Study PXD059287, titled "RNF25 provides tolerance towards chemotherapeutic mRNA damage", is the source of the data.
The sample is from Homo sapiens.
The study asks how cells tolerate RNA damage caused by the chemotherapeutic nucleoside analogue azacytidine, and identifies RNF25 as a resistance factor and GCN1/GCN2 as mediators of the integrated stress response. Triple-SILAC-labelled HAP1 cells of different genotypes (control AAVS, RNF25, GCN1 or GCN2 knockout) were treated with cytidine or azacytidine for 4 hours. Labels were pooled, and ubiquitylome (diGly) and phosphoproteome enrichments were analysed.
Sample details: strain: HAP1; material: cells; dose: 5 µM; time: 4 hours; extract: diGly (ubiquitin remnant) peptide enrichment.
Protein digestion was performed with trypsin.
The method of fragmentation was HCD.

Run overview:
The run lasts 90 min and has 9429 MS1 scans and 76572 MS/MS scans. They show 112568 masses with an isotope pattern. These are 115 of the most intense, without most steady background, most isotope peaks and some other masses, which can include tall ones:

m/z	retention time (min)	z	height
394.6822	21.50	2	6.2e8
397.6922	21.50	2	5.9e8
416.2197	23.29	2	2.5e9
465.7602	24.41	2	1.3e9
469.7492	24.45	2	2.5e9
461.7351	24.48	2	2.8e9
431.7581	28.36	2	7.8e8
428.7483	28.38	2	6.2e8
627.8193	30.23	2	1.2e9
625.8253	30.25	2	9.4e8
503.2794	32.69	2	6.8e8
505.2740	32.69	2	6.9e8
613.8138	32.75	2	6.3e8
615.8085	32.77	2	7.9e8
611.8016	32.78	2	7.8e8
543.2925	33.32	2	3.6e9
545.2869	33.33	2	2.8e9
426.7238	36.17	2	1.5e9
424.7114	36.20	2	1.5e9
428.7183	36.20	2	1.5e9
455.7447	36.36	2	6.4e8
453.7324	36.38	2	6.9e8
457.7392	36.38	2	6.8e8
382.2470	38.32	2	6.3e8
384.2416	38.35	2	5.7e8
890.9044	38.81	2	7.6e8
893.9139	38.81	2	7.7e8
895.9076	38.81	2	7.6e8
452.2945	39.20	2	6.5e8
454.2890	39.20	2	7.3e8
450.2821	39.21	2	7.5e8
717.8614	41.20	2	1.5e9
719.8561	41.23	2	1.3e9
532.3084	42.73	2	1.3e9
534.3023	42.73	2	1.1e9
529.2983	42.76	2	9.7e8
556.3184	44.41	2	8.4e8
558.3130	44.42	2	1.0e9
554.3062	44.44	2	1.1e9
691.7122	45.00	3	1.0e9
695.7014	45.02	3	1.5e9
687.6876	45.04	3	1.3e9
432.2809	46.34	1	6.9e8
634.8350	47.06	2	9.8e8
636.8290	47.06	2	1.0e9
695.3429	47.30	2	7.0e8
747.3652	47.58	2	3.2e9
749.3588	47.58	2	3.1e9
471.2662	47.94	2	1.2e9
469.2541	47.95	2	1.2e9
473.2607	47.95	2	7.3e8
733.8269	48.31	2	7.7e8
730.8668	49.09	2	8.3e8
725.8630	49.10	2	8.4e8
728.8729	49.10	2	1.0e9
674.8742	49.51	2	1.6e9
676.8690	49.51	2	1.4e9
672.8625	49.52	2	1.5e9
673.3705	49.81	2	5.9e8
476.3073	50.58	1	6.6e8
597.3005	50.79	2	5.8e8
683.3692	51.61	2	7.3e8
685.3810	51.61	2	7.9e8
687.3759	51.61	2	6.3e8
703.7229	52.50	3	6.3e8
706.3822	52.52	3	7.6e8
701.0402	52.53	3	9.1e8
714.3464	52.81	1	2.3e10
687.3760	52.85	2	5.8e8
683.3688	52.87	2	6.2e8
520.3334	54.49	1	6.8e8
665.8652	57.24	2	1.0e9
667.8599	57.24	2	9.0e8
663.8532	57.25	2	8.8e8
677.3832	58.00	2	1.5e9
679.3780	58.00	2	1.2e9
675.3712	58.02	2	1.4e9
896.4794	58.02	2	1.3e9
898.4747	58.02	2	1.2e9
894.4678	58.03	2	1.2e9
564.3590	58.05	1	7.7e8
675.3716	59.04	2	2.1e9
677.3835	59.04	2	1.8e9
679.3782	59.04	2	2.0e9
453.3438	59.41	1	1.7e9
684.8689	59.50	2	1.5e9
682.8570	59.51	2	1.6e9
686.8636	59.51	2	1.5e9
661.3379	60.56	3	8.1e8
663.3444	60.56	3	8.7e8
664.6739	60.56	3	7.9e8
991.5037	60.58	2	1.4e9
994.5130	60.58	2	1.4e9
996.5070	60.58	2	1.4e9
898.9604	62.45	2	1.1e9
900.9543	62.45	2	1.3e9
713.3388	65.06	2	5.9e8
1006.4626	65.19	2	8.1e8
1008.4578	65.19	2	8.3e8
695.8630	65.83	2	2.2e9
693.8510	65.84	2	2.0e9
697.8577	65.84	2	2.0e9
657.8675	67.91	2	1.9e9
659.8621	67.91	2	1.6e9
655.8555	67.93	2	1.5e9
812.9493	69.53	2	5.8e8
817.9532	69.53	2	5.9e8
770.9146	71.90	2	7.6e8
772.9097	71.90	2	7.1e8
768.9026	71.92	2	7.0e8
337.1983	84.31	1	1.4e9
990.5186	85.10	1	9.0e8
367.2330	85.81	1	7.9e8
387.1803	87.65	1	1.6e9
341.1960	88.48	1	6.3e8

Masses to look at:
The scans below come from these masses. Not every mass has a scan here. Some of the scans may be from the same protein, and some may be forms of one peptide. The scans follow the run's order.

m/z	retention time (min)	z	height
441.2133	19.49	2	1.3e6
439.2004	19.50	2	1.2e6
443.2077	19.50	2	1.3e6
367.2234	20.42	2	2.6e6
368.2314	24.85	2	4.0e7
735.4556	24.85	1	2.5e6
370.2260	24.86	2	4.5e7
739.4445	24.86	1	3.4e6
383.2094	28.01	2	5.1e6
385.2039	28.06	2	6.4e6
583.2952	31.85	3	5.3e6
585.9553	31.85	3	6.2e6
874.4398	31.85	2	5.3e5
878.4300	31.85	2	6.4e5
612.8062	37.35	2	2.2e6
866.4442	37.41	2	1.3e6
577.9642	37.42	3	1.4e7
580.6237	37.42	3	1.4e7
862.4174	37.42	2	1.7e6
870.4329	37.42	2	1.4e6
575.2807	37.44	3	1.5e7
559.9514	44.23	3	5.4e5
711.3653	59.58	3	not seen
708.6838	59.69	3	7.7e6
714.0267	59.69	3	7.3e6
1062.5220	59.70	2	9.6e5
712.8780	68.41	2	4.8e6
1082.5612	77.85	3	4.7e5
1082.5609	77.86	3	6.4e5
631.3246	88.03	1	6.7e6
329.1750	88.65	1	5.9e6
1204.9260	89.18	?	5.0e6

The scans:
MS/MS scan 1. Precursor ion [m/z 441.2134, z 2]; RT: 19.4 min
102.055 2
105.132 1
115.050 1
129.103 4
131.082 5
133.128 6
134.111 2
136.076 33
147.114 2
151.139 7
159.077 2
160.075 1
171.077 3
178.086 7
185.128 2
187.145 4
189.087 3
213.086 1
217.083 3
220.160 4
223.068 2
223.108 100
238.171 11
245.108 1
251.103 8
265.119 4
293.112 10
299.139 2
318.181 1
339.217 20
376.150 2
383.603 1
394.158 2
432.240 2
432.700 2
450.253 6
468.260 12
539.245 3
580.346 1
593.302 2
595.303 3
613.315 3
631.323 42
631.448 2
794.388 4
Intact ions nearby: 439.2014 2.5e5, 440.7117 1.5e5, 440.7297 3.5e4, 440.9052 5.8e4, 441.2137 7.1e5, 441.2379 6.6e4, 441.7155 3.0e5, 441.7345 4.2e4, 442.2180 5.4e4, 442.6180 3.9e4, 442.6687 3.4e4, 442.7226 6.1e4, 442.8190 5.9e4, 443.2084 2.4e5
Possible sequences:
1. SYYETSK[Label:2H(4)], secure
Protein: Melanoma-associated antigen D2 (MAGED2, Q9UNF1)
Peak labels: 223.108: a2, 631.323: y5, 136.076: imm. Y, 339.217: y3, 468.260: y4, 238.171: y2, 293.112: YE internal, 251.103: b2, 151.139: y1, 450.253: y4-H2O, 133.128: y1-H2O, 794.388: y6, 265.119: YE-CO internal, 220.160: y2-H2O, 613.315: y5-H2O, 171.077: TS-H2O internal, 189.087: TS internal, 102.055: imm. E, 432.700: prec-NH3(2+), 134.111: y1-NH3

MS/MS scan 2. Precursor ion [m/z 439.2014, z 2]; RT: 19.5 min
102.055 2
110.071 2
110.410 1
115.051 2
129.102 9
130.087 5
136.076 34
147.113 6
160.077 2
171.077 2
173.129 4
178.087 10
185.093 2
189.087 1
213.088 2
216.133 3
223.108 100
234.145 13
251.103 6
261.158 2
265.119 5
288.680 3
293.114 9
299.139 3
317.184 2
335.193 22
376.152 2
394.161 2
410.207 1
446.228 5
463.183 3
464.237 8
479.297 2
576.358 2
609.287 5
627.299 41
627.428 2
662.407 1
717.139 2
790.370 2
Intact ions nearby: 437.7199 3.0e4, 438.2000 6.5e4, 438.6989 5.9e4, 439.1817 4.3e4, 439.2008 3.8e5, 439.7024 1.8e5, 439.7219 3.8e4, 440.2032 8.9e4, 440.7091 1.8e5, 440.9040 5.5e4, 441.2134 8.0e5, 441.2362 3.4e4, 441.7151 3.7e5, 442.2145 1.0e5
Relative to scan 1, this peptide measures about 4.02 Da lighter. Shared peaks include that scan's b2. Shifted by that mass: scan 1's y1 to 147.113, y2 to 234.145, y3 to 335.193, y4 to 464.237, y5 to 627.299.
Possible sequences:
1. SYYETSK, secure
Protein: Melanoma-associated antigen D2 (MAGED2, Q9UNF1)
Peak labels: 223.108: a2, 627.299: y5, 136.076: imm. Y, 335.193: y3, 234.145: y2, 129.102: y1-H2O, 293.114: YE internal, 464.237: y4, 251.103: b2, 147.113: y1, 446.228: y4-H2O, 609.287: y5-H2O, 130.087: y1-NH3, 265.119: YE-CO internal, 216.133: y2-H2O, 790.370: y6, 102.055: imm. E, 317.184: y3-H2O, 394.161: YET internal, 376.152: YET-H2O internal, 171.077: TS-H2O internal, 189.087: TS internal

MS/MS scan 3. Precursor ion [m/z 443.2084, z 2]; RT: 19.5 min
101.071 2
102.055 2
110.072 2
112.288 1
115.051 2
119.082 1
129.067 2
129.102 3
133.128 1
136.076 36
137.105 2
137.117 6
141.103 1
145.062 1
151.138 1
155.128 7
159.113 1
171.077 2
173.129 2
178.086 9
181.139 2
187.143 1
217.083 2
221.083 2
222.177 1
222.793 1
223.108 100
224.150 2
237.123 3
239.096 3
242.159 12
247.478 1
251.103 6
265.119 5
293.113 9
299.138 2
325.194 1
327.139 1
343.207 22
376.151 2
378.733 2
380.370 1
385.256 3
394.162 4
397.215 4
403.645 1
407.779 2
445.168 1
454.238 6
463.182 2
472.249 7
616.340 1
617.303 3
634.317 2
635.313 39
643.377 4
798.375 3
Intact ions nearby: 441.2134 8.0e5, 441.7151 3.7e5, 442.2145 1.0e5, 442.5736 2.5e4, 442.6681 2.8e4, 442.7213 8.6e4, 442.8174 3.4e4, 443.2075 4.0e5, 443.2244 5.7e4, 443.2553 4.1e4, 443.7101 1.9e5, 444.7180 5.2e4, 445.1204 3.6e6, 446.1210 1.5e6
Relative to scan 2, the neutral mass is about 8.01 Da heavier. The peaks in common include scan 2's b2. Moved by the same mass: scan 2's y1 to 155.128, y2 to 242.159, y3 to 343.207, y4 to 472.249, y5 to 635.313.
Possible sequences:
1. SYYETSK[Label:13C(6)15N(2)], secure
Protein: Melanoma-associated antigen D2 (MAGED2, Q9UNF1)
Peak labels: 223.108: a2, 635.313: y5, 136.076: imm. Y, 343.207: y3, 242.159: y2, 293.113: YE internal, 472.249: y4, 155.128: y1, 137.117: y1-H2O, 251.103: b2, 454.238: y4-H2O, 265.119: YE-CO internal, 394.162: YET internal, 798.375: y6, 617.303: y5-H2O, 102.055: imm. E, 224.150: y2-H2O, 376.151: YET-H2O internal, 325.194: y3-H2O

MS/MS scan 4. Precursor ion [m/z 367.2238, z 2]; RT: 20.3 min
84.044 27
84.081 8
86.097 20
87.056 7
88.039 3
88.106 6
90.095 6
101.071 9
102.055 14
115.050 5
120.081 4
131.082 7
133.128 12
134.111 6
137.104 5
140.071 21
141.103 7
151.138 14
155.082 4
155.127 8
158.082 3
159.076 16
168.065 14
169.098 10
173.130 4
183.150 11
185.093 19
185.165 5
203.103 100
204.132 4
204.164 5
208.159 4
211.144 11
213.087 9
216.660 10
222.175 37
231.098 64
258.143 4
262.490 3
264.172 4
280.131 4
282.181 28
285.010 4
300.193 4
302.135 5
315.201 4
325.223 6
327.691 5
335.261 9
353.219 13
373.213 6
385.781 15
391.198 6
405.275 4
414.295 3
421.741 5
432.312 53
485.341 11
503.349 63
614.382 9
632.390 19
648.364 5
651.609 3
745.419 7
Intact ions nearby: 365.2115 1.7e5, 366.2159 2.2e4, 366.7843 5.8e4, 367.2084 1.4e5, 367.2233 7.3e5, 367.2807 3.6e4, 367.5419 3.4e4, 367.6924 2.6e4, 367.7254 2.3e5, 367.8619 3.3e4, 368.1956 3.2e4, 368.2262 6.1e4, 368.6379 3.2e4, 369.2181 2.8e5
Possible sequences:
1. TEAPLAK[Label:2H(4)], secure
Protein: Microtubule-associated protein 4 (MAP4, P27816)
Peak labels: 203.103: a2, 231.098: b2, 503.349: y5, 432.312: y4, 222.175: y2, 282.181: APL internal, 84.044: imm. E-H2O, 86.097: imm. L/I, 632.390: y6, 151.138: y1, 102.055: imm. E, 353.219: APLA internal, 133.128: y1-H2O, 183.150: PL-CO internal, 211.144: PL internal, 169.098: AP internal, 216.660: y4(2+), 213.087: b2-H2O, 614.382: y6-H2O, 335.261: y3, 141.103: AP-CO internal, 134.111: y1-NH3, 204.164: y2-H2O, 302.135: b3

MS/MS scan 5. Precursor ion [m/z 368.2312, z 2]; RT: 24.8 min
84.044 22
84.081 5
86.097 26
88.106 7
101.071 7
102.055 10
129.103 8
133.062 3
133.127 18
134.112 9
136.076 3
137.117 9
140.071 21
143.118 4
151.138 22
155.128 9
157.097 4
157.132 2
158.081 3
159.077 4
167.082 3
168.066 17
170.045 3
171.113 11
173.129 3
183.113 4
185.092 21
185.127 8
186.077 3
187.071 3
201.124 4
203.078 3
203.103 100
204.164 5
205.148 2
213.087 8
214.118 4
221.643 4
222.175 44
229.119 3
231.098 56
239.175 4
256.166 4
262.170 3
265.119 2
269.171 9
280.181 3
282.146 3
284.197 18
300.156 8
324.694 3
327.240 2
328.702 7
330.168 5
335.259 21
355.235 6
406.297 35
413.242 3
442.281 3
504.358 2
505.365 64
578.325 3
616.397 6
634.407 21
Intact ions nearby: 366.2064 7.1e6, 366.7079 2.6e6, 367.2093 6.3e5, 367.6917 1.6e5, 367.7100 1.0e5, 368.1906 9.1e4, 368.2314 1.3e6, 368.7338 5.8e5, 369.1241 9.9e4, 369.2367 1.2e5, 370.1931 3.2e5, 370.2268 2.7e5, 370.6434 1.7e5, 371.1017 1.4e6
Possible sequences:
1. TEVALAK[Label:2H(4)], secure
Protein: Microtubule-associated protein 4 (MAP4, P27816)
Peak labels: 203.103: a2, 505.365: y5, 231.098: b2, 222.175: y2, 406.297: y4, 86.097: imm. L/I, 151.138: y1, 84.044: imm. E-H2O, 335.259: y3, 634.407: y6, 284.197: VAL internal, 133.127: y1-H2O, 171.113: VA internal, 102.055: imm. E, 134.112: y1-NH3, 213.087: b2-H2O, 185.127: AL internal, 300.156: EVA internal, 355.235: VALA internal, 616.397: y6-H2O, 204.164: y2-H2O, 330.168: b3, 256.166: ALA internal, 143.118: VA-CO internal, 201.124: EV-CO internal, 413.242: EVAL internal, 282.146: EVA-H2O internal, 229.119: EV internal, 205.148: y2-NH3, 157.132: AL-CO internal

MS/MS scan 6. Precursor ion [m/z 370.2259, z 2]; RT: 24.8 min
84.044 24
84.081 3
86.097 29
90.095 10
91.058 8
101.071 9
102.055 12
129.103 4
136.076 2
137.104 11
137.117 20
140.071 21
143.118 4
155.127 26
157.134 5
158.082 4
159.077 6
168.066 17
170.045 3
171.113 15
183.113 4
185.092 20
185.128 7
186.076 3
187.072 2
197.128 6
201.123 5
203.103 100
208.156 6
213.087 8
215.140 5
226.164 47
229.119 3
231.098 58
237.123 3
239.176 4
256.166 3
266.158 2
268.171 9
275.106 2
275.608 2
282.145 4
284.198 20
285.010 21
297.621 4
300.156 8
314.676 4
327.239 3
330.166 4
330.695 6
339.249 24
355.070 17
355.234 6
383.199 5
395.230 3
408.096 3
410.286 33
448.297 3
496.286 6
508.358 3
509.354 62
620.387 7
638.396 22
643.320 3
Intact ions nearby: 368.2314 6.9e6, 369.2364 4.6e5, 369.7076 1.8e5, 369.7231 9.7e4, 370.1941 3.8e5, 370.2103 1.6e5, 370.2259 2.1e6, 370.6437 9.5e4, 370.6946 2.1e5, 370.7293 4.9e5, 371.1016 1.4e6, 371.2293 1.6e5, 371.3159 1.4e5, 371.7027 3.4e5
Compared with scan 5, this peptide measures about 3.99 Da heavier. The peaks in common include that scan's b2 and b3. Shifted by that mass: scan 5's y1 to 155.127, y2 to 226.164, y3 to 339.249, y4 to 410.286, y5 to 509.354.
Possible sequences:
1. TEVALAK[Label:13C(6)15N(2)], secure
Protein: Microtubule-associated protein 4 (MAP4, P27816)
Peak labels: 203.103: a2, 509.354: y5, 231.098: b2, 226.164: y2, 410.286: y4, 86.097: imm. L/I, 155.127: y1, 339.249: y3, 84.044: imm. E-H2O, 638.396: y6, 137.117: y1-H2O, 284.198: VAL internal, 171.113: VA internal, 102.055: imm. E, 213.087: b2-H2O, 300.156: EVA internal, 185.128: AL internal, 620.387: y6-H2O, 355.234: VALA internal, 208.156: y2-H2O, 157.134: AL-CO internal, 201.123: EV-CO internal, 330.166: b3, 143.118: VA-CO internal, 282.145: EVA-H2O internal, 256.166: ALA internal, 229.119: EV internal

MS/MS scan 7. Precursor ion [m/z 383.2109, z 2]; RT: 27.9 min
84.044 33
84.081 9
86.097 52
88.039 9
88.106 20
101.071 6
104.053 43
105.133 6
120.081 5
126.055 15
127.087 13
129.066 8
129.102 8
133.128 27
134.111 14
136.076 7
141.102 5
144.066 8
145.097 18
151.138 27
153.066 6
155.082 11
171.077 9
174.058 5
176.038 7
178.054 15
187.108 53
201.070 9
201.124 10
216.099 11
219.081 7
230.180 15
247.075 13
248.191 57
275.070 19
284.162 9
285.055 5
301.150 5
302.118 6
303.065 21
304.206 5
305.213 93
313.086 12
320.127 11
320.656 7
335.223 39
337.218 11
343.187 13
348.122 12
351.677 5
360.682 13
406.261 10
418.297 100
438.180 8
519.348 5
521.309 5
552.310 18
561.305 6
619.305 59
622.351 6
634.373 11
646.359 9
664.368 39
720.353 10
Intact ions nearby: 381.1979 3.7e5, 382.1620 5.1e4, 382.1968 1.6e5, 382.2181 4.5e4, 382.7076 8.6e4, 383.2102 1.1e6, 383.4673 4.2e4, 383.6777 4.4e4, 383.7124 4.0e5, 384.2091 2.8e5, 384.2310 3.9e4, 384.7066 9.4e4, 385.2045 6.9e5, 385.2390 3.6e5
Possible sequences:
1. MDLAPSK[Label:2H(4)], probable
Protein: Microtubule-associated protein 4 (MAP4, P27816)
Peak labels: 86.097: imm. L/I, 104.053: imm. M, 335.223: y3, 151.138: y1, 133.128: y1-H2O, 134.111: y1-NH3, 247.075: b2, 634.373: y6, 406.261: y4, 88.039: imm. D, 219.081: a2, 519.348: y5

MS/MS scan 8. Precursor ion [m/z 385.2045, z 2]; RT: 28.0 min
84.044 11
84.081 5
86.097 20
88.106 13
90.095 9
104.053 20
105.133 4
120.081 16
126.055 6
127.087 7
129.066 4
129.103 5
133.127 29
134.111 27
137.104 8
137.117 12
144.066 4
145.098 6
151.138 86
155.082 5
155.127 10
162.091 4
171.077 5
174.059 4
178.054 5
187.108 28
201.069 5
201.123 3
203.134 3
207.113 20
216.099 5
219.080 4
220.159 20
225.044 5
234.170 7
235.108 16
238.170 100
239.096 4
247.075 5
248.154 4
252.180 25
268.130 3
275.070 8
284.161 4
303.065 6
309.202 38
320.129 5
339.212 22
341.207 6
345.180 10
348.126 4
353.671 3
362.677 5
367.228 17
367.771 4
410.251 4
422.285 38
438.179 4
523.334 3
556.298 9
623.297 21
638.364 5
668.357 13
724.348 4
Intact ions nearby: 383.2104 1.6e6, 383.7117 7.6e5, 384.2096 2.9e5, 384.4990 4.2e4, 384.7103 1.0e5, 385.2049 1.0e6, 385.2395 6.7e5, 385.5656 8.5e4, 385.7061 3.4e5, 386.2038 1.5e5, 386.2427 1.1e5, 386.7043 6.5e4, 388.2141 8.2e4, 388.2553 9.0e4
Compared with scan 7, the neutral mass is about 3.99 Da heavier. The peaks in common include that scan's b2. Shifted by that mass: scan 7's y1 to 155.127, y3 to 339.212, y4 to 410.251, y5 to 523.334, y6 to 638.364.
Possible sequences:
1. MDLAPSK[Label:13C(6)15N(2)], favoured
2. MDLASPK[Label:13C(6)15N(2)], outside chance
These differ by one swap of neighbours.
Protein: Microtubule-associated protein 4 (MAP4, P27816), if the peptide is right
Peak labels (top candidate): 339.212: y3, 104.053: imm. M, 86.097: imm. L/I, 137.117: y1-H2O, 155.127: y1, 638.364: y6, 247.075: b2, 410.251: y4, 219.080: a2, 523.334: y5

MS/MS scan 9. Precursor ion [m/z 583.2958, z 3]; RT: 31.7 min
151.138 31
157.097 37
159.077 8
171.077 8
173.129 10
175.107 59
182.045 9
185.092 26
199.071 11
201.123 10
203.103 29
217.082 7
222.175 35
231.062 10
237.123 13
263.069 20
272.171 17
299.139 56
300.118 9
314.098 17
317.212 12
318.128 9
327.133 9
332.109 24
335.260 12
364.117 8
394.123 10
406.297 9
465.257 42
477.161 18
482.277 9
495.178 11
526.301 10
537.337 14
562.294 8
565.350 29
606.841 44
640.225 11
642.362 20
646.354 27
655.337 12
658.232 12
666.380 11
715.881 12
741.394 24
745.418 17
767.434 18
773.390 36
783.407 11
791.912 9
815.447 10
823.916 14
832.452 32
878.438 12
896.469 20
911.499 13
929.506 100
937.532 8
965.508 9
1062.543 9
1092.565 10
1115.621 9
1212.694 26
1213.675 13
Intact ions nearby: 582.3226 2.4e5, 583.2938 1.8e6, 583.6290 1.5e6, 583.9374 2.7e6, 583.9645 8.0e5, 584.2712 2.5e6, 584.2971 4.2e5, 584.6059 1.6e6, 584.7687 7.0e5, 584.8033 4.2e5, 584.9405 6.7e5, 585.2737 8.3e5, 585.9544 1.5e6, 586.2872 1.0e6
Possible sequences:
1. TTDM[Oxidation]APSK[Label:2H(4)]ETEMALAK[Label:2H(4)], secure
Protein: Microtubule-associated protein 4 (MAP4, P27816)
Peak labels: 175.107: a2, 606.841: y11(2+), 773.390: y14(2+), 222.175: y2, 151.138: y1, 203.103: b2, 185.092: b2-H2O, 741.394: y14-CH4SO(2+), 896.469: y8, 642.362: y12(2+), 767.434: y7, 823.916: y15(2+), 537.337: y5, 335.260: y3, 715.881: y13(2+), 317.212: PSK[Label:2H(4)] internal, 666.380: y6, 300.118: b3-H2O, 318.128: b3, 791.912: y15-CH4SO(2+), 406.297: y4, 1115.621: y10, 364.117: TDM[Oxidation] internal

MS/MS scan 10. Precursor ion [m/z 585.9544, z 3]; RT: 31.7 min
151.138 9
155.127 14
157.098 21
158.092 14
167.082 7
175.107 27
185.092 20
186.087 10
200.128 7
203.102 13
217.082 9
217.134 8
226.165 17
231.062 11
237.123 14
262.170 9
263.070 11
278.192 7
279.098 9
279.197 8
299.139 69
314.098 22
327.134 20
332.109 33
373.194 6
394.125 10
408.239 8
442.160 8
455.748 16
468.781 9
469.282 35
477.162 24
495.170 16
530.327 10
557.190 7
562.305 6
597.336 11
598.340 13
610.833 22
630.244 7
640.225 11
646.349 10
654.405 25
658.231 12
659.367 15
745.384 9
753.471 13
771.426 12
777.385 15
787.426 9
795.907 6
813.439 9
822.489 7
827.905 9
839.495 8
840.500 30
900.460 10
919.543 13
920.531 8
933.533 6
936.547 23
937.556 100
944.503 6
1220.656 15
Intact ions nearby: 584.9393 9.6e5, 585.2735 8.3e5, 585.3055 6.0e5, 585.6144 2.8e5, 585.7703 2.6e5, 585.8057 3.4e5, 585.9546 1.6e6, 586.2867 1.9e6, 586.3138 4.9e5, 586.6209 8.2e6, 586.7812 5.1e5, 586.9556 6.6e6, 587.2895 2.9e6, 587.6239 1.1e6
Compared with scan 9, the neutral mass is about 7.98 Da heavier. Shared peaks include scan 9's b2. Moved by the same mass, divided by the ion's charge: that scan's y11(2+) to 610.833, y12(2+) to 646.349, y14(2+) to 777.385, y15(2+) to 827.905.
Possible sequences:
1. TTDM[Oxidation]APSK[Label:13C(6)15N(2)]ETEMALAK[Label:13C(6)15N(2)], secure
Protein: Microtubule-associated protein 4 (MAP4, P27816)
Peak labels: 175.107: a2, 610.833: y11(2+), 185.092: b2-H2O, 226.165: y2, 777.385: y14(2+), 1220.656: y11, 155.127: y1, 203.102: b2, 771.426: y7, 646.349: y12(2+), 900.460: y8, 745.384: y14-CH4SO(2+), 827.905: y15(2+), 795.907: y15-CH4SO(2+), 562.305: y10(2+)

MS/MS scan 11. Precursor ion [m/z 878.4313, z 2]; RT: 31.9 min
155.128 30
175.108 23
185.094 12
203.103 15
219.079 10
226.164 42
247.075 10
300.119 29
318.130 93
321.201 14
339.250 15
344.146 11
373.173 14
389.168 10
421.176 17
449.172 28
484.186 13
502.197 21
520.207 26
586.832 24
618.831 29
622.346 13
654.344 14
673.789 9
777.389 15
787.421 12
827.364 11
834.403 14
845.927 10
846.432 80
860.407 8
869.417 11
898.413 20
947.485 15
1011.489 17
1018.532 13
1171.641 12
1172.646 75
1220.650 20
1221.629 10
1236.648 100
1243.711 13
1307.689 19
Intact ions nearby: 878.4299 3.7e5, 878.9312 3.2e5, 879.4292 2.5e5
The same neutral mass as scan 10, at another charge and at about the same time. A modification may sit on another residue here, which would move the fragments between the two sites. Shared peaks include scan 10's b2, y1, y2 and y14(2+).
Possible sequences:
1. TTDMAPSK[Label:13C(6)15N(2)]ETEM[Oxidation]ALAK[Label:13C(6)15N(2)], secure
Protein: Microtubule-associated protein 4 (MAP4, P27816)
Peak labels: 1236.648: y11, 318.130: b3, 846.432: prec-CH4SO(2+), 1172.646: y11-CH4SO, 226.164: y2, 155.128: y1, 300.119: b3-H2O, 618.831: y11(2+), 449.172: b4, 520.207: b5, 586.832: y11-CH4SO(2+), 175.108: a2, 502.197: b5-H2O, 1307.689: y12, 421.176: a4, 777.389: y14(2+), 203.103: b2, 339.250: y3, 321.201: PSK[Label:13C(6)15N(2)] internal, 654.344: y12(2+), 622.346: y12-CH4SO(2+), 185.094: b2-H2O, 787.421: y7, 869.417: prec-H2O(2+), 219.079: M[Oxidation]A internal, 247.075: DM internal, 673.789: b12(2+)

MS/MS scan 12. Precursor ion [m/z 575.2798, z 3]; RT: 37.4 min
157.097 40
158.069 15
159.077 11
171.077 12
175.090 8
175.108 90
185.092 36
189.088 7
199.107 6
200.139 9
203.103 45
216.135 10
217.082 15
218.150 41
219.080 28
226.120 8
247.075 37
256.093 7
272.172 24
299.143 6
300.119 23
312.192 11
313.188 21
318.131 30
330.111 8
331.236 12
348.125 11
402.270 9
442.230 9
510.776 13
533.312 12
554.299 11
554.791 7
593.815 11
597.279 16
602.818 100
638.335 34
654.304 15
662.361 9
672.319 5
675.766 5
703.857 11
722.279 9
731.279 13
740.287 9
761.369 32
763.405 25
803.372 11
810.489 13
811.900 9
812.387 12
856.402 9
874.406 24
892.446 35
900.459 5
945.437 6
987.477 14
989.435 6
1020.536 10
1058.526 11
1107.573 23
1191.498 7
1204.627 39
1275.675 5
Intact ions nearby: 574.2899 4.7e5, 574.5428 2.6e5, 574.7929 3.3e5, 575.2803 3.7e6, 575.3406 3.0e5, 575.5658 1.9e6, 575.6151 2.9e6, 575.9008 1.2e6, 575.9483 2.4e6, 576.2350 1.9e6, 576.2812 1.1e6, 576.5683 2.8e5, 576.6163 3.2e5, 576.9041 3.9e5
Relative to scan 9, the neutral mass is about 24.05 Da lighter. The peaks in common include scan 9's b2 and b3. Shifted by that mass, divided by the ion's charge: that scan's y13(2+) to 703.857, y14(2+) to 761.369, y15(2+) to 811.900.
Possible sequences:
1. TTDMAPSKETEMALAK, secure
Protein: Microtubule-associated protein 4 (MAP4, P27816)
Peak labels: 602.818: y11(2+), 175.108: a2, 203.103: b2, 218.150: y2, 1204.627: y11, 247.075: DM internal, 185.092: b2-H2O, 892.446: y8, 638.335: y12(2+), 761.369: y14(2+), 318.131: b3, 219.080: DM-CO internal, 763.405: y7, 1107.573: y10, 300.119: b3-H2O, 313.188: PSK internal, 217.082: TD internal, 510.776: y9(2+), 533.312: y5, 331.236: y3, 348.125: TDM internal, 803.372: y15-NH3(2+), 593.815: y11-H2O(2+), 554.299: y10(2+), 703.857: y13(2+), 216.135: SK internal, 1020.536: y9, 402.270: y4, 811.900: y15(2+), 662.361: y6, 200.139: y2-H2O, 442.230: PSKE internal, 330.111: TDM-H2O internal, 189.088: TD-CO internal, 672.319: PSKETE internal, 1275.675: y12

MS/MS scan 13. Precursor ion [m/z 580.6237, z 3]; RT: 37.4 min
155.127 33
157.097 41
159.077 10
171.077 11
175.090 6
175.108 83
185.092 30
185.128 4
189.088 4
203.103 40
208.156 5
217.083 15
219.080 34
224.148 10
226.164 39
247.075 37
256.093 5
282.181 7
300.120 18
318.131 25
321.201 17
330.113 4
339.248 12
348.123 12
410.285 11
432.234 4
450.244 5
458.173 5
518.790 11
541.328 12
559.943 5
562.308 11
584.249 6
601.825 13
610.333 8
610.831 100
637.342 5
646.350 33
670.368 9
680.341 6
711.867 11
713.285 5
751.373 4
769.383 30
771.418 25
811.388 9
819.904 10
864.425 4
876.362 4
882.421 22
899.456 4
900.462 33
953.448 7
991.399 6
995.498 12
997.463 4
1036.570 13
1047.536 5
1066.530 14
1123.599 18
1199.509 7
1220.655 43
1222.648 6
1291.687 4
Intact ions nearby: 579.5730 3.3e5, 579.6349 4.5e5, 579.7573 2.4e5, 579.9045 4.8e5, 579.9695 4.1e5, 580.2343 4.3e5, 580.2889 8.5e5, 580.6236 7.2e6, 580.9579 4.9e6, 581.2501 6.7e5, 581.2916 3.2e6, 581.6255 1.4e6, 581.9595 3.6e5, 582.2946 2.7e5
Relative to scan 10, this peptide measures about 15.99 Da lighter. The peaks in common include scan 10's y1, y2, y7, y8, y10(2+), y11, y11(2+) and y12(2+). Moved by the same mass, divided by the ion's charge: that scan's y14(2+) to 769.383, y15(2+) to 819.904.
Possible sequences:
1. TTDMAPSK[Label:13C(6)15N(2)]ETEMALAK[Label:13C(6)15N(2)], secure
Protein: Microtubule-associated protein 4 (MAP4, P27816)
Peak labels: 610.831: y11(2+), 175.108: a2, 1220.655: y11, 203.103: b2, 226.164: y2, 247.075: DM internal, 219.080: DM-CO internal, 900.462: y8, 155.127: y1, 646.350: y12(2+), 769.383: y14(2+), 185.092: b2-H2O, 318.131: b3, 771.418: y7, 1123.599: y10, 300.120: b3-H2O, 321.201: PSK[Label:13C(6)15N(2)] internal, 217.083: TD internal, 601.825: y11-H2O(2+), 1036.570: y9, 541.328: y5, 339.248: y3, 348.123: TDM internal, 711.867: y13(2+), 562.308: y10(2+), 518.790: y9(2+), 410.285: y4, 819.904: y15(2+), 224.148: SK[Label:13C(6)15N(2)] internal, 811.388: y15-NH3(2+), 670.368: y6, 450.244: PSK[Label:13C(6)15N(2)]E internal, 208.156: y2-H2O, 637.342: y12-H2O(2+), 1291.687: y12, 330.113: TDM-H2O internal, 185.128: AL internal, 189.088: TD-CO internal

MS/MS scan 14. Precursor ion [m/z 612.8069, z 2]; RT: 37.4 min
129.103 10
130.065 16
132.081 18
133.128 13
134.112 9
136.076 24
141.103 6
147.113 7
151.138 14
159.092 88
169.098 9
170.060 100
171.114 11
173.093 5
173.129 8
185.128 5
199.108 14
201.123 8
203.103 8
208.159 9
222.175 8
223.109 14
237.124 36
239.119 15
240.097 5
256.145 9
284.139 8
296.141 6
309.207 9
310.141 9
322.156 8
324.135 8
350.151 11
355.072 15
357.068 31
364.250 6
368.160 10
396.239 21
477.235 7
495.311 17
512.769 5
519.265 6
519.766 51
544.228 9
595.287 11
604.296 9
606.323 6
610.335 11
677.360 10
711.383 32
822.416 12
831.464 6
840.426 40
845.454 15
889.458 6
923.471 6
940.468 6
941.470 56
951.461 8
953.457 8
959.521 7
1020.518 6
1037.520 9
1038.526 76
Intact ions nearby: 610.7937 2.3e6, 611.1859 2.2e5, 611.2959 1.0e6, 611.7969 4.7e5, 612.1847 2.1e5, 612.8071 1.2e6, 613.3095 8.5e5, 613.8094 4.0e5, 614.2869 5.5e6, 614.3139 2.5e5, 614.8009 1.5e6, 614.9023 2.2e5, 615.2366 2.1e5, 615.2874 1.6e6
Possible sequences:
1. WPTETDVSSAK[Label:2H(4)], secure
Protein: Microtubule-associated protein 4 (MAP4, P27816)
Peak labels: 159.092: imm. W, 1038.526: y10, 941.470: y9, 519.766: y10(2+), 840.426: y8, 711.383: y7, 396.239: y4, 495.311: y5, 151.138: y1, 199.108: PT internal, 133.128: y1-H2O, 822.416: y8-H2O, 610.335: y6, 171.114: PT-CO internal, 256.145: a2, 544.228: PTETD internal, 134.112: y1-NH3, 309.207: y3, 604.296: prec-NH3(2+), 284.139: b2, 222.175: y2, 1020.518: y10-H2O, 923.471: y9-H2O

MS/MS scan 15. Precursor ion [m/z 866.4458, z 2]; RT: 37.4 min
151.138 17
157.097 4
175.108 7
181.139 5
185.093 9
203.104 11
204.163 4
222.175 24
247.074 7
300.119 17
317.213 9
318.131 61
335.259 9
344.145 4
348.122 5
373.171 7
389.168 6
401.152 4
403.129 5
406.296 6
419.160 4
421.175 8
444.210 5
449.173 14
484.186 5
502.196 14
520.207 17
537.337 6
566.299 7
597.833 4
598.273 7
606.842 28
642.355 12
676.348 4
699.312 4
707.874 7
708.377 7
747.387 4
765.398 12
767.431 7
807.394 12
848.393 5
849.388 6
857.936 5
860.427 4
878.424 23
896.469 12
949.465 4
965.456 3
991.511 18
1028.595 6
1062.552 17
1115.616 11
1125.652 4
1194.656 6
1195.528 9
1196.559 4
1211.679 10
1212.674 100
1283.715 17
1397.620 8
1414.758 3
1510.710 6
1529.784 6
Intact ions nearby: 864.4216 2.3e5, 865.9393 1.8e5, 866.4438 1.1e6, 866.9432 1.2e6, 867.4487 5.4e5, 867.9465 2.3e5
Relative to scan 12, the neutral mass is about 8.06 Da heavier. The peaks in common include scan 12's b2 and b3. Moved by the same mass, divided by the ion's charge: scan 12's y9 to 1028.595, y10 to 1115.616, y11 to 1212.674, y11(2+) to 606.842, y12 to 1283.715.
Possible sequences:
1. TTDMAPSK[Label:2H(4)]ETEMALAK[Label:2H(4)], secure
Protein: Microtubule-associated protein 4 (MAP4, P27816)
Peak labels: 1212.674: y11, 318.131: b3, 606.842: y11(2+), 222.175: y2, 151.138: y1, 1283.715: y12, 300.119: b3-H2O, 520.207: b5, 449.173: b4, 502.196: b5-H2O, 807.394: y15-NH3(2+), 765.398: y14(2+), 642.355: y12(2+), 896.469: y8, 203.104: b2, 1115.616: y10, 1195.528: b11, 317.213: PSK[Label:2H(4)] internal, 185.093: b2-H2O, 335.259: y3, 421.175: a4, 1397.620: b13, 175.108: a2, 767.431: y7, 708.377: y13(2+) 13C, 247.074: DM internal, 707.874: y13(2+), 598.273: b11(2+), 537.337: y5, 1529.784: y14, 1510.710: b14, 406.296: y4, 1028.595: y9, 1194.656: y11-H2O, 348.122: TDM internal, 857.936: prec-NH3(2+), 204.163: y2-H2O, 699.312: b13(2+), 419.160: TDMA internal, 597.833: y11-H2O(2+), 676.348: PSK[Label:2H(4)]ETE internal, 965.456: b9, 1414.758: y13

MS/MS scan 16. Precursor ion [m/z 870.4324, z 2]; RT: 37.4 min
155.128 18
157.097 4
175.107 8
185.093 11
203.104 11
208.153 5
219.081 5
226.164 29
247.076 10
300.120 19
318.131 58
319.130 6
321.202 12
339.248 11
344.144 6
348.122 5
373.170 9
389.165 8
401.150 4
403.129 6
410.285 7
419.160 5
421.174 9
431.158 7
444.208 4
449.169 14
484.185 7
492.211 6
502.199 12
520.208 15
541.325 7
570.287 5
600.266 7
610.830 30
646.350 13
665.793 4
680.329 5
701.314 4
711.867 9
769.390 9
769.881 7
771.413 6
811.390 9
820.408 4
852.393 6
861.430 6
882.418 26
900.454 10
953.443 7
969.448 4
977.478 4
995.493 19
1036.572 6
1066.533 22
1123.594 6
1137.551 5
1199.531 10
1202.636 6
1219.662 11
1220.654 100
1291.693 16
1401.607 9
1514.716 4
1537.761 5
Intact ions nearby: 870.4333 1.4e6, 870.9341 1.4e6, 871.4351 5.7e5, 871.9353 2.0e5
The same neutral mass as scan 13, at another charge and at about the same time. The peaks in common include that scan's y9, y10, y11, y11(2+), y12, y12(2+), y13(2+) and y14(2+).
Possible sequences:
1. TTDMAPSK[Label:13C(6)15N(2)]ETEMALAK[Label:13C(6)15N(2)], secure
Protein: Microtubule-associated protein 4 (MAP4, P27816)
Peak labels: 1220.654: y11, 318.131: b3, 610.830: y11(2+), 226.164: y2, 300.120: b3-H2O, 155.128: y1, 1291.693: y12, 520.208: b5, 449.169: b4, 646.350: y12(2+), 502.199: b5-H2O, 321.202: PSK[Label:13C(6)15N(2)] internal, 339.248: y3, 203.104: b2, 185.093: b2-H2O, 900.454: y8, 1199.531: b11, 247.076: DM internal, 1401.607: b13, 421.174: a4, 811.390: y15-NH3(2+), 769.390: y14(2+), 711.867: y13(2+), 175.107: a2, 600.266: b11(2+), 410.285: y4, 431.158: b4-H2O, 541.325: y5, 861.430: prec-H2O(2+), 771.413: y7, 1123.594: y10, 1202.636: y11-H2O, 1036.572: y9, 492.211: a5, 419.160: TDMA internal, 208.153: y2-H2O, 1537.761: y14, 219.081: DM-CO internal, 348.122: TDM internal, 969.448: b9, 665.793: b12(2+), 1514.716: b14, 701.314: b13(2+)

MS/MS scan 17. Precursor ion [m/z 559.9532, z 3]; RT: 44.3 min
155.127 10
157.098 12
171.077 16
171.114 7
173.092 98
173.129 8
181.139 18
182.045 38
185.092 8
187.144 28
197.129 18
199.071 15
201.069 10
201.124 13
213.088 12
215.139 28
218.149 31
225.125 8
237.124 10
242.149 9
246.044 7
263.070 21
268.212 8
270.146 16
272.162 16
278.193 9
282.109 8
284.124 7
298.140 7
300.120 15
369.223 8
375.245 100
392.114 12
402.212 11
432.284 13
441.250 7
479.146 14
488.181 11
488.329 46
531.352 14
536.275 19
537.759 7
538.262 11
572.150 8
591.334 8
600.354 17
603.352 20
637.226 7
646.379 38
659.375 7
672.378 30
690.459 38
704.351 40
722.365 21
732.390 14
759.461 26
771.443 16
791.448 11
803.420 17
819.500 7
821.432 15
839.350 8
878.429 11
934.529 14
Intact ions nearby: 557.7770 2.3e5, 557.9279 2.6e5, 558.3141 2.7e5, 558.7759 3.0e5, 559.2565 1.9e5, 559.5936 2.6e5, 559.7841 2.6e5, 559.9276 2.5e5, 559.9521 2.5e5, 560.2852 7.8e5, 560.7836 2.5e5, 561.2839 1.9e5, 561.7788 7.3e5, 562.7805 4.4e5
Possible sequences:
1. DM[Oxidation]ESPTK[GG]LDVTLAK, secure
Protein: Microtubule-associated protein 4 (MAP4, P27816)
Peak labels: 646.379: y6, 218.149: y2, 759.461: y7, 263.070: b2, 600.354: y10(2+), 199.071: b2-CH4SO, 479.146: b4, 531.352: y5, 432.284: y4, 201.124: y2-NH3, 392.114: b3

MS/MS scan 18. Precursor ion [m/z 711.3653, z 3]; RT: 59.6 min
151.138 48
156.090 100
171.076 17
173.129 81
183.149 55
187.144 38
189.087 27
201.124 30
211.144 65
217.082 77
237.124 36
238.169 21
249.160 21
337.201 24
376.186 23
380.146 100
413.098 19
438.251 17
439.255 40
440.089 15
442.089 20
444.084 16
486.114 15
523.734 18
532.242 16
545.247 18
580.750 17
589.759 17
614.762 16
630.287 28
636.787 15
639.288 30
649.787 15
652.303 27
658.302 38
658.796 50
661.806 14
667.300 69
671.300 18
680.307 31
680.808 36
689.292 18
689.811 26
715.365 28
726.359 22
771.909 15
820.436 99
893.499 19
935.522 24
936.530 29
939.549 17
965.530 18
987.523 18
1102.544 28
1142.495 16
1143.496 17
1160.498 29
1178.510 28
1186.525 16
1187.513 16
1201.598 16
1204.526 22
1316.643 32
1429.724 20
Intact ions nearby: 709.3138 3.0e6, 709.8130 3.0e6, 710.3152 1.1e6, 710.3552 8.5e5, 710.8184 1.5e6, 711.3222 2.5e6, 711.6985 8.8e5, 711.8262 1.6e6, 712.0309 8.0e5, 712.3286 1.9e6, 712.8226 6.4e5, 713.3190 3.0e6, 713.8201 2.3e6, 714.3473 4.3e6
Possible sequences:
1. TDYIPLLDVDEK[Label:2H(4)]TGNSESK[Label:2H(4)], secure
Protein: Microtubule-associated protein 4 (MAP4, P27816)
Peak labels: 380.146: b3, 820.436: y15(2+), 217.082: b2, 151.138: y1, 439.255: PLLD internal, 1316.643: y12, 715.365: y13(2+), 1102.544: y10, 189.087: a2, 726.359: y7, 238.169: y2, 1429.724: y13, 987.523: y9, 771.909: y14(2+)

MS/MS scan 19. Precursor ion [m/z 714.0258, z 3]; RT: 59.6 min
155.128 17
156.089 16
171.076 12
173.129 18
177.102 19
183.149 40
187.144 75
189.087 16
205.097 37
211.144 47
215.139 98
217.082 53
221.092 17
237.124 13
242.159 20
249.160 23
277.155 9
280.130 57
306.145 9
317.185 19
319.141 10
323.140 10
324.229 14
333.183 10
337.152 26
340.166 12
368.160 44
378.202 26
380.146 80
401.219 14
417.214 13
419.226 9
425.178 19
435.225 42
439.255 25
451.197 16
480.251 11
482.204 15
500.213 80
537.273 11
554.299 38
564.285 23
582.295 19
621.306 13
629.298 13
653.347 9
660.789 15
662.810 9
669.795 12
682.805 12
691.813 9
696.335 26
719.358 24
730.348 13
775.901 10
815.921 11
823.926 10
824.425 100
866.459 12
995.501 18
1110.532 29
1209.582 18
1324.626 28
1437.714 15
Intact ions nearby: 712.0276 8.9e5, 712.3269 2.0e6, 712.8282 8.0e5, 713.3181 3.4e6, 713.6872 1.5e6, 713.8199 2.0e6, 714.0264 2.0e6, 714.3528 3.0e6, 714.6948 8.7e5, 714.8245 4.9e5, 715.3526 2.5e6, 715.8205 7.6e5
Compared with scan 18, this peptide measures about 7.98 Da heavier. Recurring here: that scan's b2 and b3. Moved by the same mass, divided by the ion's charge: scan 18's y9 to 995.501, y10 to 1110.532, y12 to 1324.626, y13 to 1437.714, y13(2+) to 719.358.
Possible sequences:
1. TDYIPLLDVDEK[Label:13C(6)15N(2)]TGNSESK[Label:13C(6)15N(2)], secure
Protein: Microtubule-associated protein 4 (MAP4, P27816)
Peak labels: 824.425: y15(2+), 380.146: b3, 217.082: b2, 1110.532: y10, 1324.626: y12, 439.255: PLLD internal, 719.358: y13(2+), 242.159: y2, 177.102: y3-H2O(2+), 995.501: y9, 155.128: y1, 189.087: a2, 1437.714: y13, 324.229: IPL internal, 629.298: y6, 730.348: y7, 866.459: y8, 815.921: y15-NH3(2+), 775.901: y14(2+), 662.810: y12(2+), 306.145: y6-H2O(2+)

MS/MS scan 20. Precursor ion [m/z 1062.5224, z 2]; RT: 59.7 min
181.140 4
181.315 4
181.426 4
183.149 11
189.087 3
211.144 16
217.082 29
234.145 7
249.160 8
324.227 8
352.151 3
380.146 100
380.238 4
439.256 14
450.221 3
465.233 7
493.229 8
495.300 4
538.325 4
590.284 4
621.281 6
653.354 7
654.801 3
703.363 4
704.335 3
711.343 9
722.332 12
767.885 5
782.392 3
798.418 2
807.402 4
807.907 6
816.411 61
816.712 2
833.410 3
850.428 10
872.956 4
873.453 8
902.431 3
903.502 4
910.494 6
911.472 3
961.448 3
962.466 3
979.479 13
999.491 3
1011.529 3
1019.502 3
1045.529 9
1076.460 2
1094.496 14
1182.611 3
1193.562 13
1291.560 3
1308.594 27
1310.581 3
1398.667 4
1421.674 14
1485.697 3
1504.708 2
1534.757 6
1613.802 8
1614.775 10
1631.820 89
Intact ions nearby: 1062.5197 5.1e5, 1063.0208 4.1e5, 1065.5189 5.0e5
Relative to scan 18, the neutral mass is about 8.04 Da lighter. Recurring here: that scan's b2 and b3. Moved by the same mass, divided by the ion's charge: scan 18's y9 to 979.479, y10 to 1094.496, y12 to 1308.594, y13 to 1421.674, y13(2+) to 711.343.
Possible sequences:
1. TDYIPLLDVDEKTGNSESK, secure
Protein: Microtubule-associated protein 4 (MAP4, P27816)
Peak labels: 380.146: b3, 1631.820: y15, 816.411: y15(2+), 217.082: b2, 1308.594: y12, 211.144: IP internal, 439.256: PLLD internal, 1094.496: y10, 1421.674: y13, 1193.562: y11, 979.479: y9, 722.332: y7, 183.149: IP-CO internal, 850.428: y8, 1614.775: y15-NH3, 711.343: y13(2+), 493.229: b4, 1613.802: y15-H2O, 324.227: IPL internal, 465.233: a4, 653.354: PLLDVD internal, 234.145: y2, 1534.757: y14, 807.907: y15-H2O(2+) 13C, 621.281: y6, 767.885: y14(2+), 538.325: PLLDV internal, 807.402: y15-H2O(2+), 590.284: b5, 872.956: y16(2+), 703.363: b6, 1291.560: y12-NH3, 352.151: a3, 189.087: a2, 833.410: y8-NH3, 450.221: y4, 654.801: y12(2+)

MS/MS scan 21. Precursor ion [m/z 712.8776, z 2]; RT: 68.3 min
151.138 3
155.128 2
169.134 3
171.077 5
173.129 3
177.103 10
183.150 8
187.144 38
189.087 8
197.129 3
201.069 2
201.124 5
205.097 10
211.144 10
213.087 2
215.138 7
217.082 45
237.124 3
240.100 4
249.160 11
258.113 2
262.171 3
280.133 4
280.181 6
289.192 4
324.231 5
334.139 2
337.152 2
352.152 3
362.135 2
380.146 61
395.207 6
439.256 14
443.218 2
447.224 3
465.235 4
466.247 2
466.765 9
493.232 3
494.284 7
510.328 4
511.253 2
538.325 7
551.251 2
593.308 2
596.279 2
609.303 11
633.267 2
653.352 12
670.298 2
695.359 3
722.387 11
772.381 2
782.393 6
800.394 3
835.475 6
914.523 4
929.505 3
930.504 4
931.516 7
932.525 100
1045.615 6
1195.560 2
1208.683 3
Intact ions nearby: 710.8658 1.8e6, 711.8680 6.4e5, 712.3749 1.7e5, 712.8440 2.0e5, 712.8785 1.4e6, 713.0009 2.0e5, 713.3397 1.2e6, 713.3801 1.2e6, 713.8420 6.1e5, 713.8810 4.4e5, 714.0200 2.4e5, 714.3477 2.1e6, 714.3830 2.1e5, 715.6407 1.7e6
Relative to scan 18, the neutral mass is about 707.33 Da lighter. Recurring here: scan 18's b2, b3 and y1. Moved by the same mass, divided by the ion's charge: that scan's y10 to 395.207 (y3 here), y12 to 609.303 (y5 here), y13 to 722.387 (y6 here), y15(2+) to 466.765 (y8(2+) here).
Possible sequences:
1. TDYIPLLDVDEK[Label:2H(4)], secure
Protein: Microtubule-associated protein 4 (MAP4, P27816)
Peak labels: 932.525: y8, 380.146: b3, 217.082: b2, 439.256: PLLD internal, 653.352: y11-H2O(2+), 609.303: y5, 722.387: y6, 211.144: IP internal, 466.765: y8(2+), 183.150: IP-CO internal, 189.087: a2, 538.325: PLLDV internal, 395.207: y3, 1045.615: y9, 280.181: y2, 835.475: y7, 324.231: IPL internal, 914.523: y8-H2O, 465.235: a4, 1208.683: y10, 151.138: y1, 493.232: b4, 262.171: y2-H2O, 352.152: a3, 443.218: LDVD internal, 362.135: b3-H2O

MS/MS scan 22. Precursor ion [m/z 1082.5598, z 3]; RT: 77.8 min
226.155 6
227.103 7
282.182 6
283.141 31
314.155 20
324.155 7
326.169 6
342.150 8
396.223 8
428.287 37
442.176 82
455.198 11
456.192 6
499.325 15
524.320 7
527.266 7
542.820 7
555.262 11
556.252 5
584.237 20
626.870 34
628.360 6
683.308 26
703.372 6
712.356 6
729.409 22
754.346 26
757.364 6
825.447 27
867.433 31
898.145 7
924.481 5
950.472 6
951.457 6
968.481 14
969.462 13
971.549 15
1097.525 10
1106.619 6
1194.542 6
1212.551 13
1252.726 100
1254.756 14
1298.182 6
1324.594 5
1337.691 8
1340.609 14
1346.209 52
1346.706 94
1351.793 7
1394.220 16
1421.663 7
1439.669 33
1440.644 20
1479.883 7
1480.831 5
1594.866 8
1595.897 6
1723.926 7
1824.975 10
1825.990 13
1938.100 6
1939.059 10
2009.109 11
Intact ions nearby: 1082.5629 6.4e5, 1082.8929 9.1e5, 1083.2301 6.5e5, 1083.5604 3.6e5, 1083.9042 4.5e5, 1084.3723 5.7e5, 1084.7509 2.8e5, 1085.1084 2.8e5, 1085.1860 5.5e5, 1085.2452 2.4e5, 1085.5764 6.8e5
Possible sequences:
1. NVC[+125.0477]LPPEMEVALTEDQVPALK[+114.0429]TEAPLAK, probable
Protein: Microtubule-associated protein 4 (MAP4, P27816)
Peak labels: 1252.726: y11, 1346.706: y24(2+) 13C, 442.176: b3, 1346.209: y24(2+), 428.287: y4, 626.870: y11(2+), 683.308: PPEMEV internal, 729.409: y7, 584.237: PPEME internal, 314.155: C[+125.0477]L-CO internal, 1394.220: y25-NH3(2+), 971.549: y8, 499.325: y5, 1825.990: y16 13C, 455.198: PPEM internal, 555.262: b4, 2009.109: y18, 1824.975: y16, 1594.866: y14, 1337.691: y24-NH3(2+), 396.223: QVPA internal, 342.150: C[+125.0477]L internal, 324.155: PPE internal, 1723.926: y15, 524.320: PALK[+114.0429] internal, 1351.793: y12, 227.103: PE internal, 542.820: y9(2+), 1421.663: b12, 527.266: a4, 282.182: PAL internal, 628.360: y6

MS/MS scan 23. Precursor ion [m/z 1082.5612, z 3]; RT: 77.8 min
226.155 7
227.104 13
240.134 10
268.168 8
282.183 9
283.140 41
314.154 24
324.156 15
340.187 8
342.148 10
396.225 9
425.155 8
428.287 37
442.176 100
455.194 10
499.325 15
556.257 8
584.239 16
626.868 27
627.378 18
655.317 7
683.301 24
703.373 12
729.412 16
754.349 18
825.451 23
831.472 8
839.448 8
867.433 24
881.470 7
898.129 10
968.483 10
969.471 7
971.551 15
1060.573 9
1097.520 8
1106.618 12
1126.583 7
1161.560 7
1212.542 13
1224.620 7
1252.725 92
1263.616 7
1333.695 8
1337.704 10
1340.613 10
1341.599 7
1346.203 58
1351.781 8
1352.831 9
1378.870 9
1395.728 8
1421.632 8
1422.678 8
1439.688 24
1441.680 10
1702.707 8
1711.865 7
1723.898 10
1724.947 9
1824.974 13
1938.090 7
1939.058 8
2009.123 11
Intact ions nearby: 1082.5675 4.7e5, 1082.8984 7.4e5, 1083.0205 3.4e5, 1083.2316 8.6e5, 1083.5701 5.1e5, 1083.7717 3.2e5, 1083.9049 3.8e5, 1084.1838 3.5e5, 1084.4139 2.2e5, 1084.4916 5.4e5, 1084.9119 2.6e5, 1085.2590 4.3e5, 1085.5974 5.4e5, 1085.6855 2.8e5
Same precursor as scan 22 and at about the same time. Shared peaks include scan 22's y5, y7, y8, y11, y11(2+), y12, y16 and y24(2+).
Possible sequences:
1. NVC[+125.0477]LPPEMEVALTEDQVPALK[+114.0429]TEAPLAK, probable
Protein: Microtubule-associated protein 4 (MAP4, P27816)
Peak labels: 442.176: b3, 1252.725: y11, 1346.203: y24(2+), 428.287: y4, 626.868: y11(2+), 314.154: C[+125.0477]L-CO internal, 729.412: y7, 584.239: PPEME internal, 499.325: y5, 971.551: y8, 324.156: PPE internal, 1824.974: y16, 227.104: PE internal, 1337.704: y24-NH3(2+), 342.148: C[+125.0477]L internal, 455.194: PPEM internal, 396.225: QVPA internal, 282.183: PAL internal, 425.155: b3-NH3, 1351.781: y12, 268.168: VPA internal

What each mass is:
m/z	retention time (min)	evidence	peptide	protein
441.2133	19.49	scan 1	SYYETSK[Label:2H(4)]	MAGED2
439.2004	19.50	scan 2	SYYETSK	MAGED2
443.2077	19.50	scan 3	SYYETSK[Label:13C(6)15N(2)]	MAGED2
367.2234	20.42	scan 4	TEAPLAK[Label:2H(4)]	MAP4
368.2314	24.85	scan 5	TEVALAK[Label:2H(4)]	MAP4
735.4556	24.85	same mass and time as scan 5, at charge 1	TEVALAK[Label:2H(4)]	MAP4
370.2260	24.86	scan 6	TEVALAK[Label:13C(6)15N(2)]	MAP4
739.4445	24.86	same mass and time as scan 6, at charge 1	TEVALAK[Label:13C(6)15N(2)]	MAP4
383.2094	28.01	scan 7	MDLAPSK[Label:2H(4)]	MAP4
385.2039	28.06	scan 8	MDLAPSK[Label:13C(6)15N(2)] (uncertain)	MAP4, if the peptide is right
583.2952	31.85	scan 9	TTDM[Oxidation]APSK[Label:2H(4)]ETEMALAK[Label:2H(4)]	MAP4
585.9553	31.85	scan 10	TTDM[Oxidation]APSK[Label:13C(6)15N(2)]ETEMALAK[Label:13C(6)15N(2)]	MAP4
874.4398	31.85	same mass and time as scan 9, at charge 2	TTDM[Oxidation]APSK[Label:2H(4)]ETEMALAK[Label:2H(4)]	MAP4
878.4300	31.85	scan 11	TTDMAPSK[Label:13C(6)15N(2)]ETEM[Oxidation]ALAK[Label:13C(6)15N(2)]	MAP4
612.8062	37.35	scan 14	WPTETDVSSAK[Label:2H(4)]	MAP4
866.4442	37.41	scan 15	TTDMAPSK[Label:2H(4)]ETEMALAK[Label:2H(4)]	MAP4
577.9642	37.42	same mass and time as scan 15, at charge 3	TTDMAPSK[Label:2H(4)]ETEMALAK[Label:2H(4)]	MAP4
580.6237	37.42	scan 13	TTDMAPSK[Label:13C(6)15N(2)]ETEMALAK[Label:13C(6)15N(2)]	MAP4
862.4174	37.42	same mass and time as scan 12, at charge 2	TTDMAPSKETEMALAK	MAP4
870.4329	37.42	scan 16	TTDMAPSK[Label:13C(6)15N(2)]ETEMALAK[Label:13C(6)15N(2)]	MAP4
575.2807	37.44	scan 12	TTDMAPSKETEMALAK	MAP4
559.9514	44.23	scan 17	DM[Oxidation]ESPTK[GG]LDVTLAK	MAP4
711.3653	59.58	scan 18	TDYIPLLDVDEK[Label:2H(4)]TGNSESK[Label:2H(4)]	MAP4
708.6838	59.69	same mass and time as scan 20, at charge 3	TDYIPLLDVDEKTGNSESK	MAP4
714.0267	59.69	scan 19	TDYIPLLDVDEK[Label:13C(6)15N(2)]TGNSESK[Label:13C(6)15N(2)]	MAP4
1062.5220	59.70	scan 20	TDYIPLLDVDEKTGNSESK	MAP4
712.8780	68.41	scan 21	TDYIPLLDVDEK[Label:2H(4)]	MAP4
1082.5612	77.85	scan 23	NVC[+125.0477]LPPEMEVALTEDQVPALK[+114.0429]TEAPLAK	MAP4
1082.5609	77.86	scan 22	NVC[+125.0477]LPPEMEVALTEDQVPALK[+114.0429]TEAPLAK	MAP4
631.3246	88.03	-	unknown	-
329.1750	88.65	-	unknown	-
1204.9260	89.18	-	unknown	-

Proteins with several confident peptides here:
- Scans 4, 5, 6, 7, 9, 10, 11, 12, 13, 14, 15, 16, 17, 18, 19, 20, 21, 22 and 23: 9 peptides of Microtubule-associated protein 4 (MAP4, P27816). These scans cover residues 45-63, 247-262, 270-290, 322-332, 362-368 and 533-560 of its 1152 residues. Scan 8 may belong here too.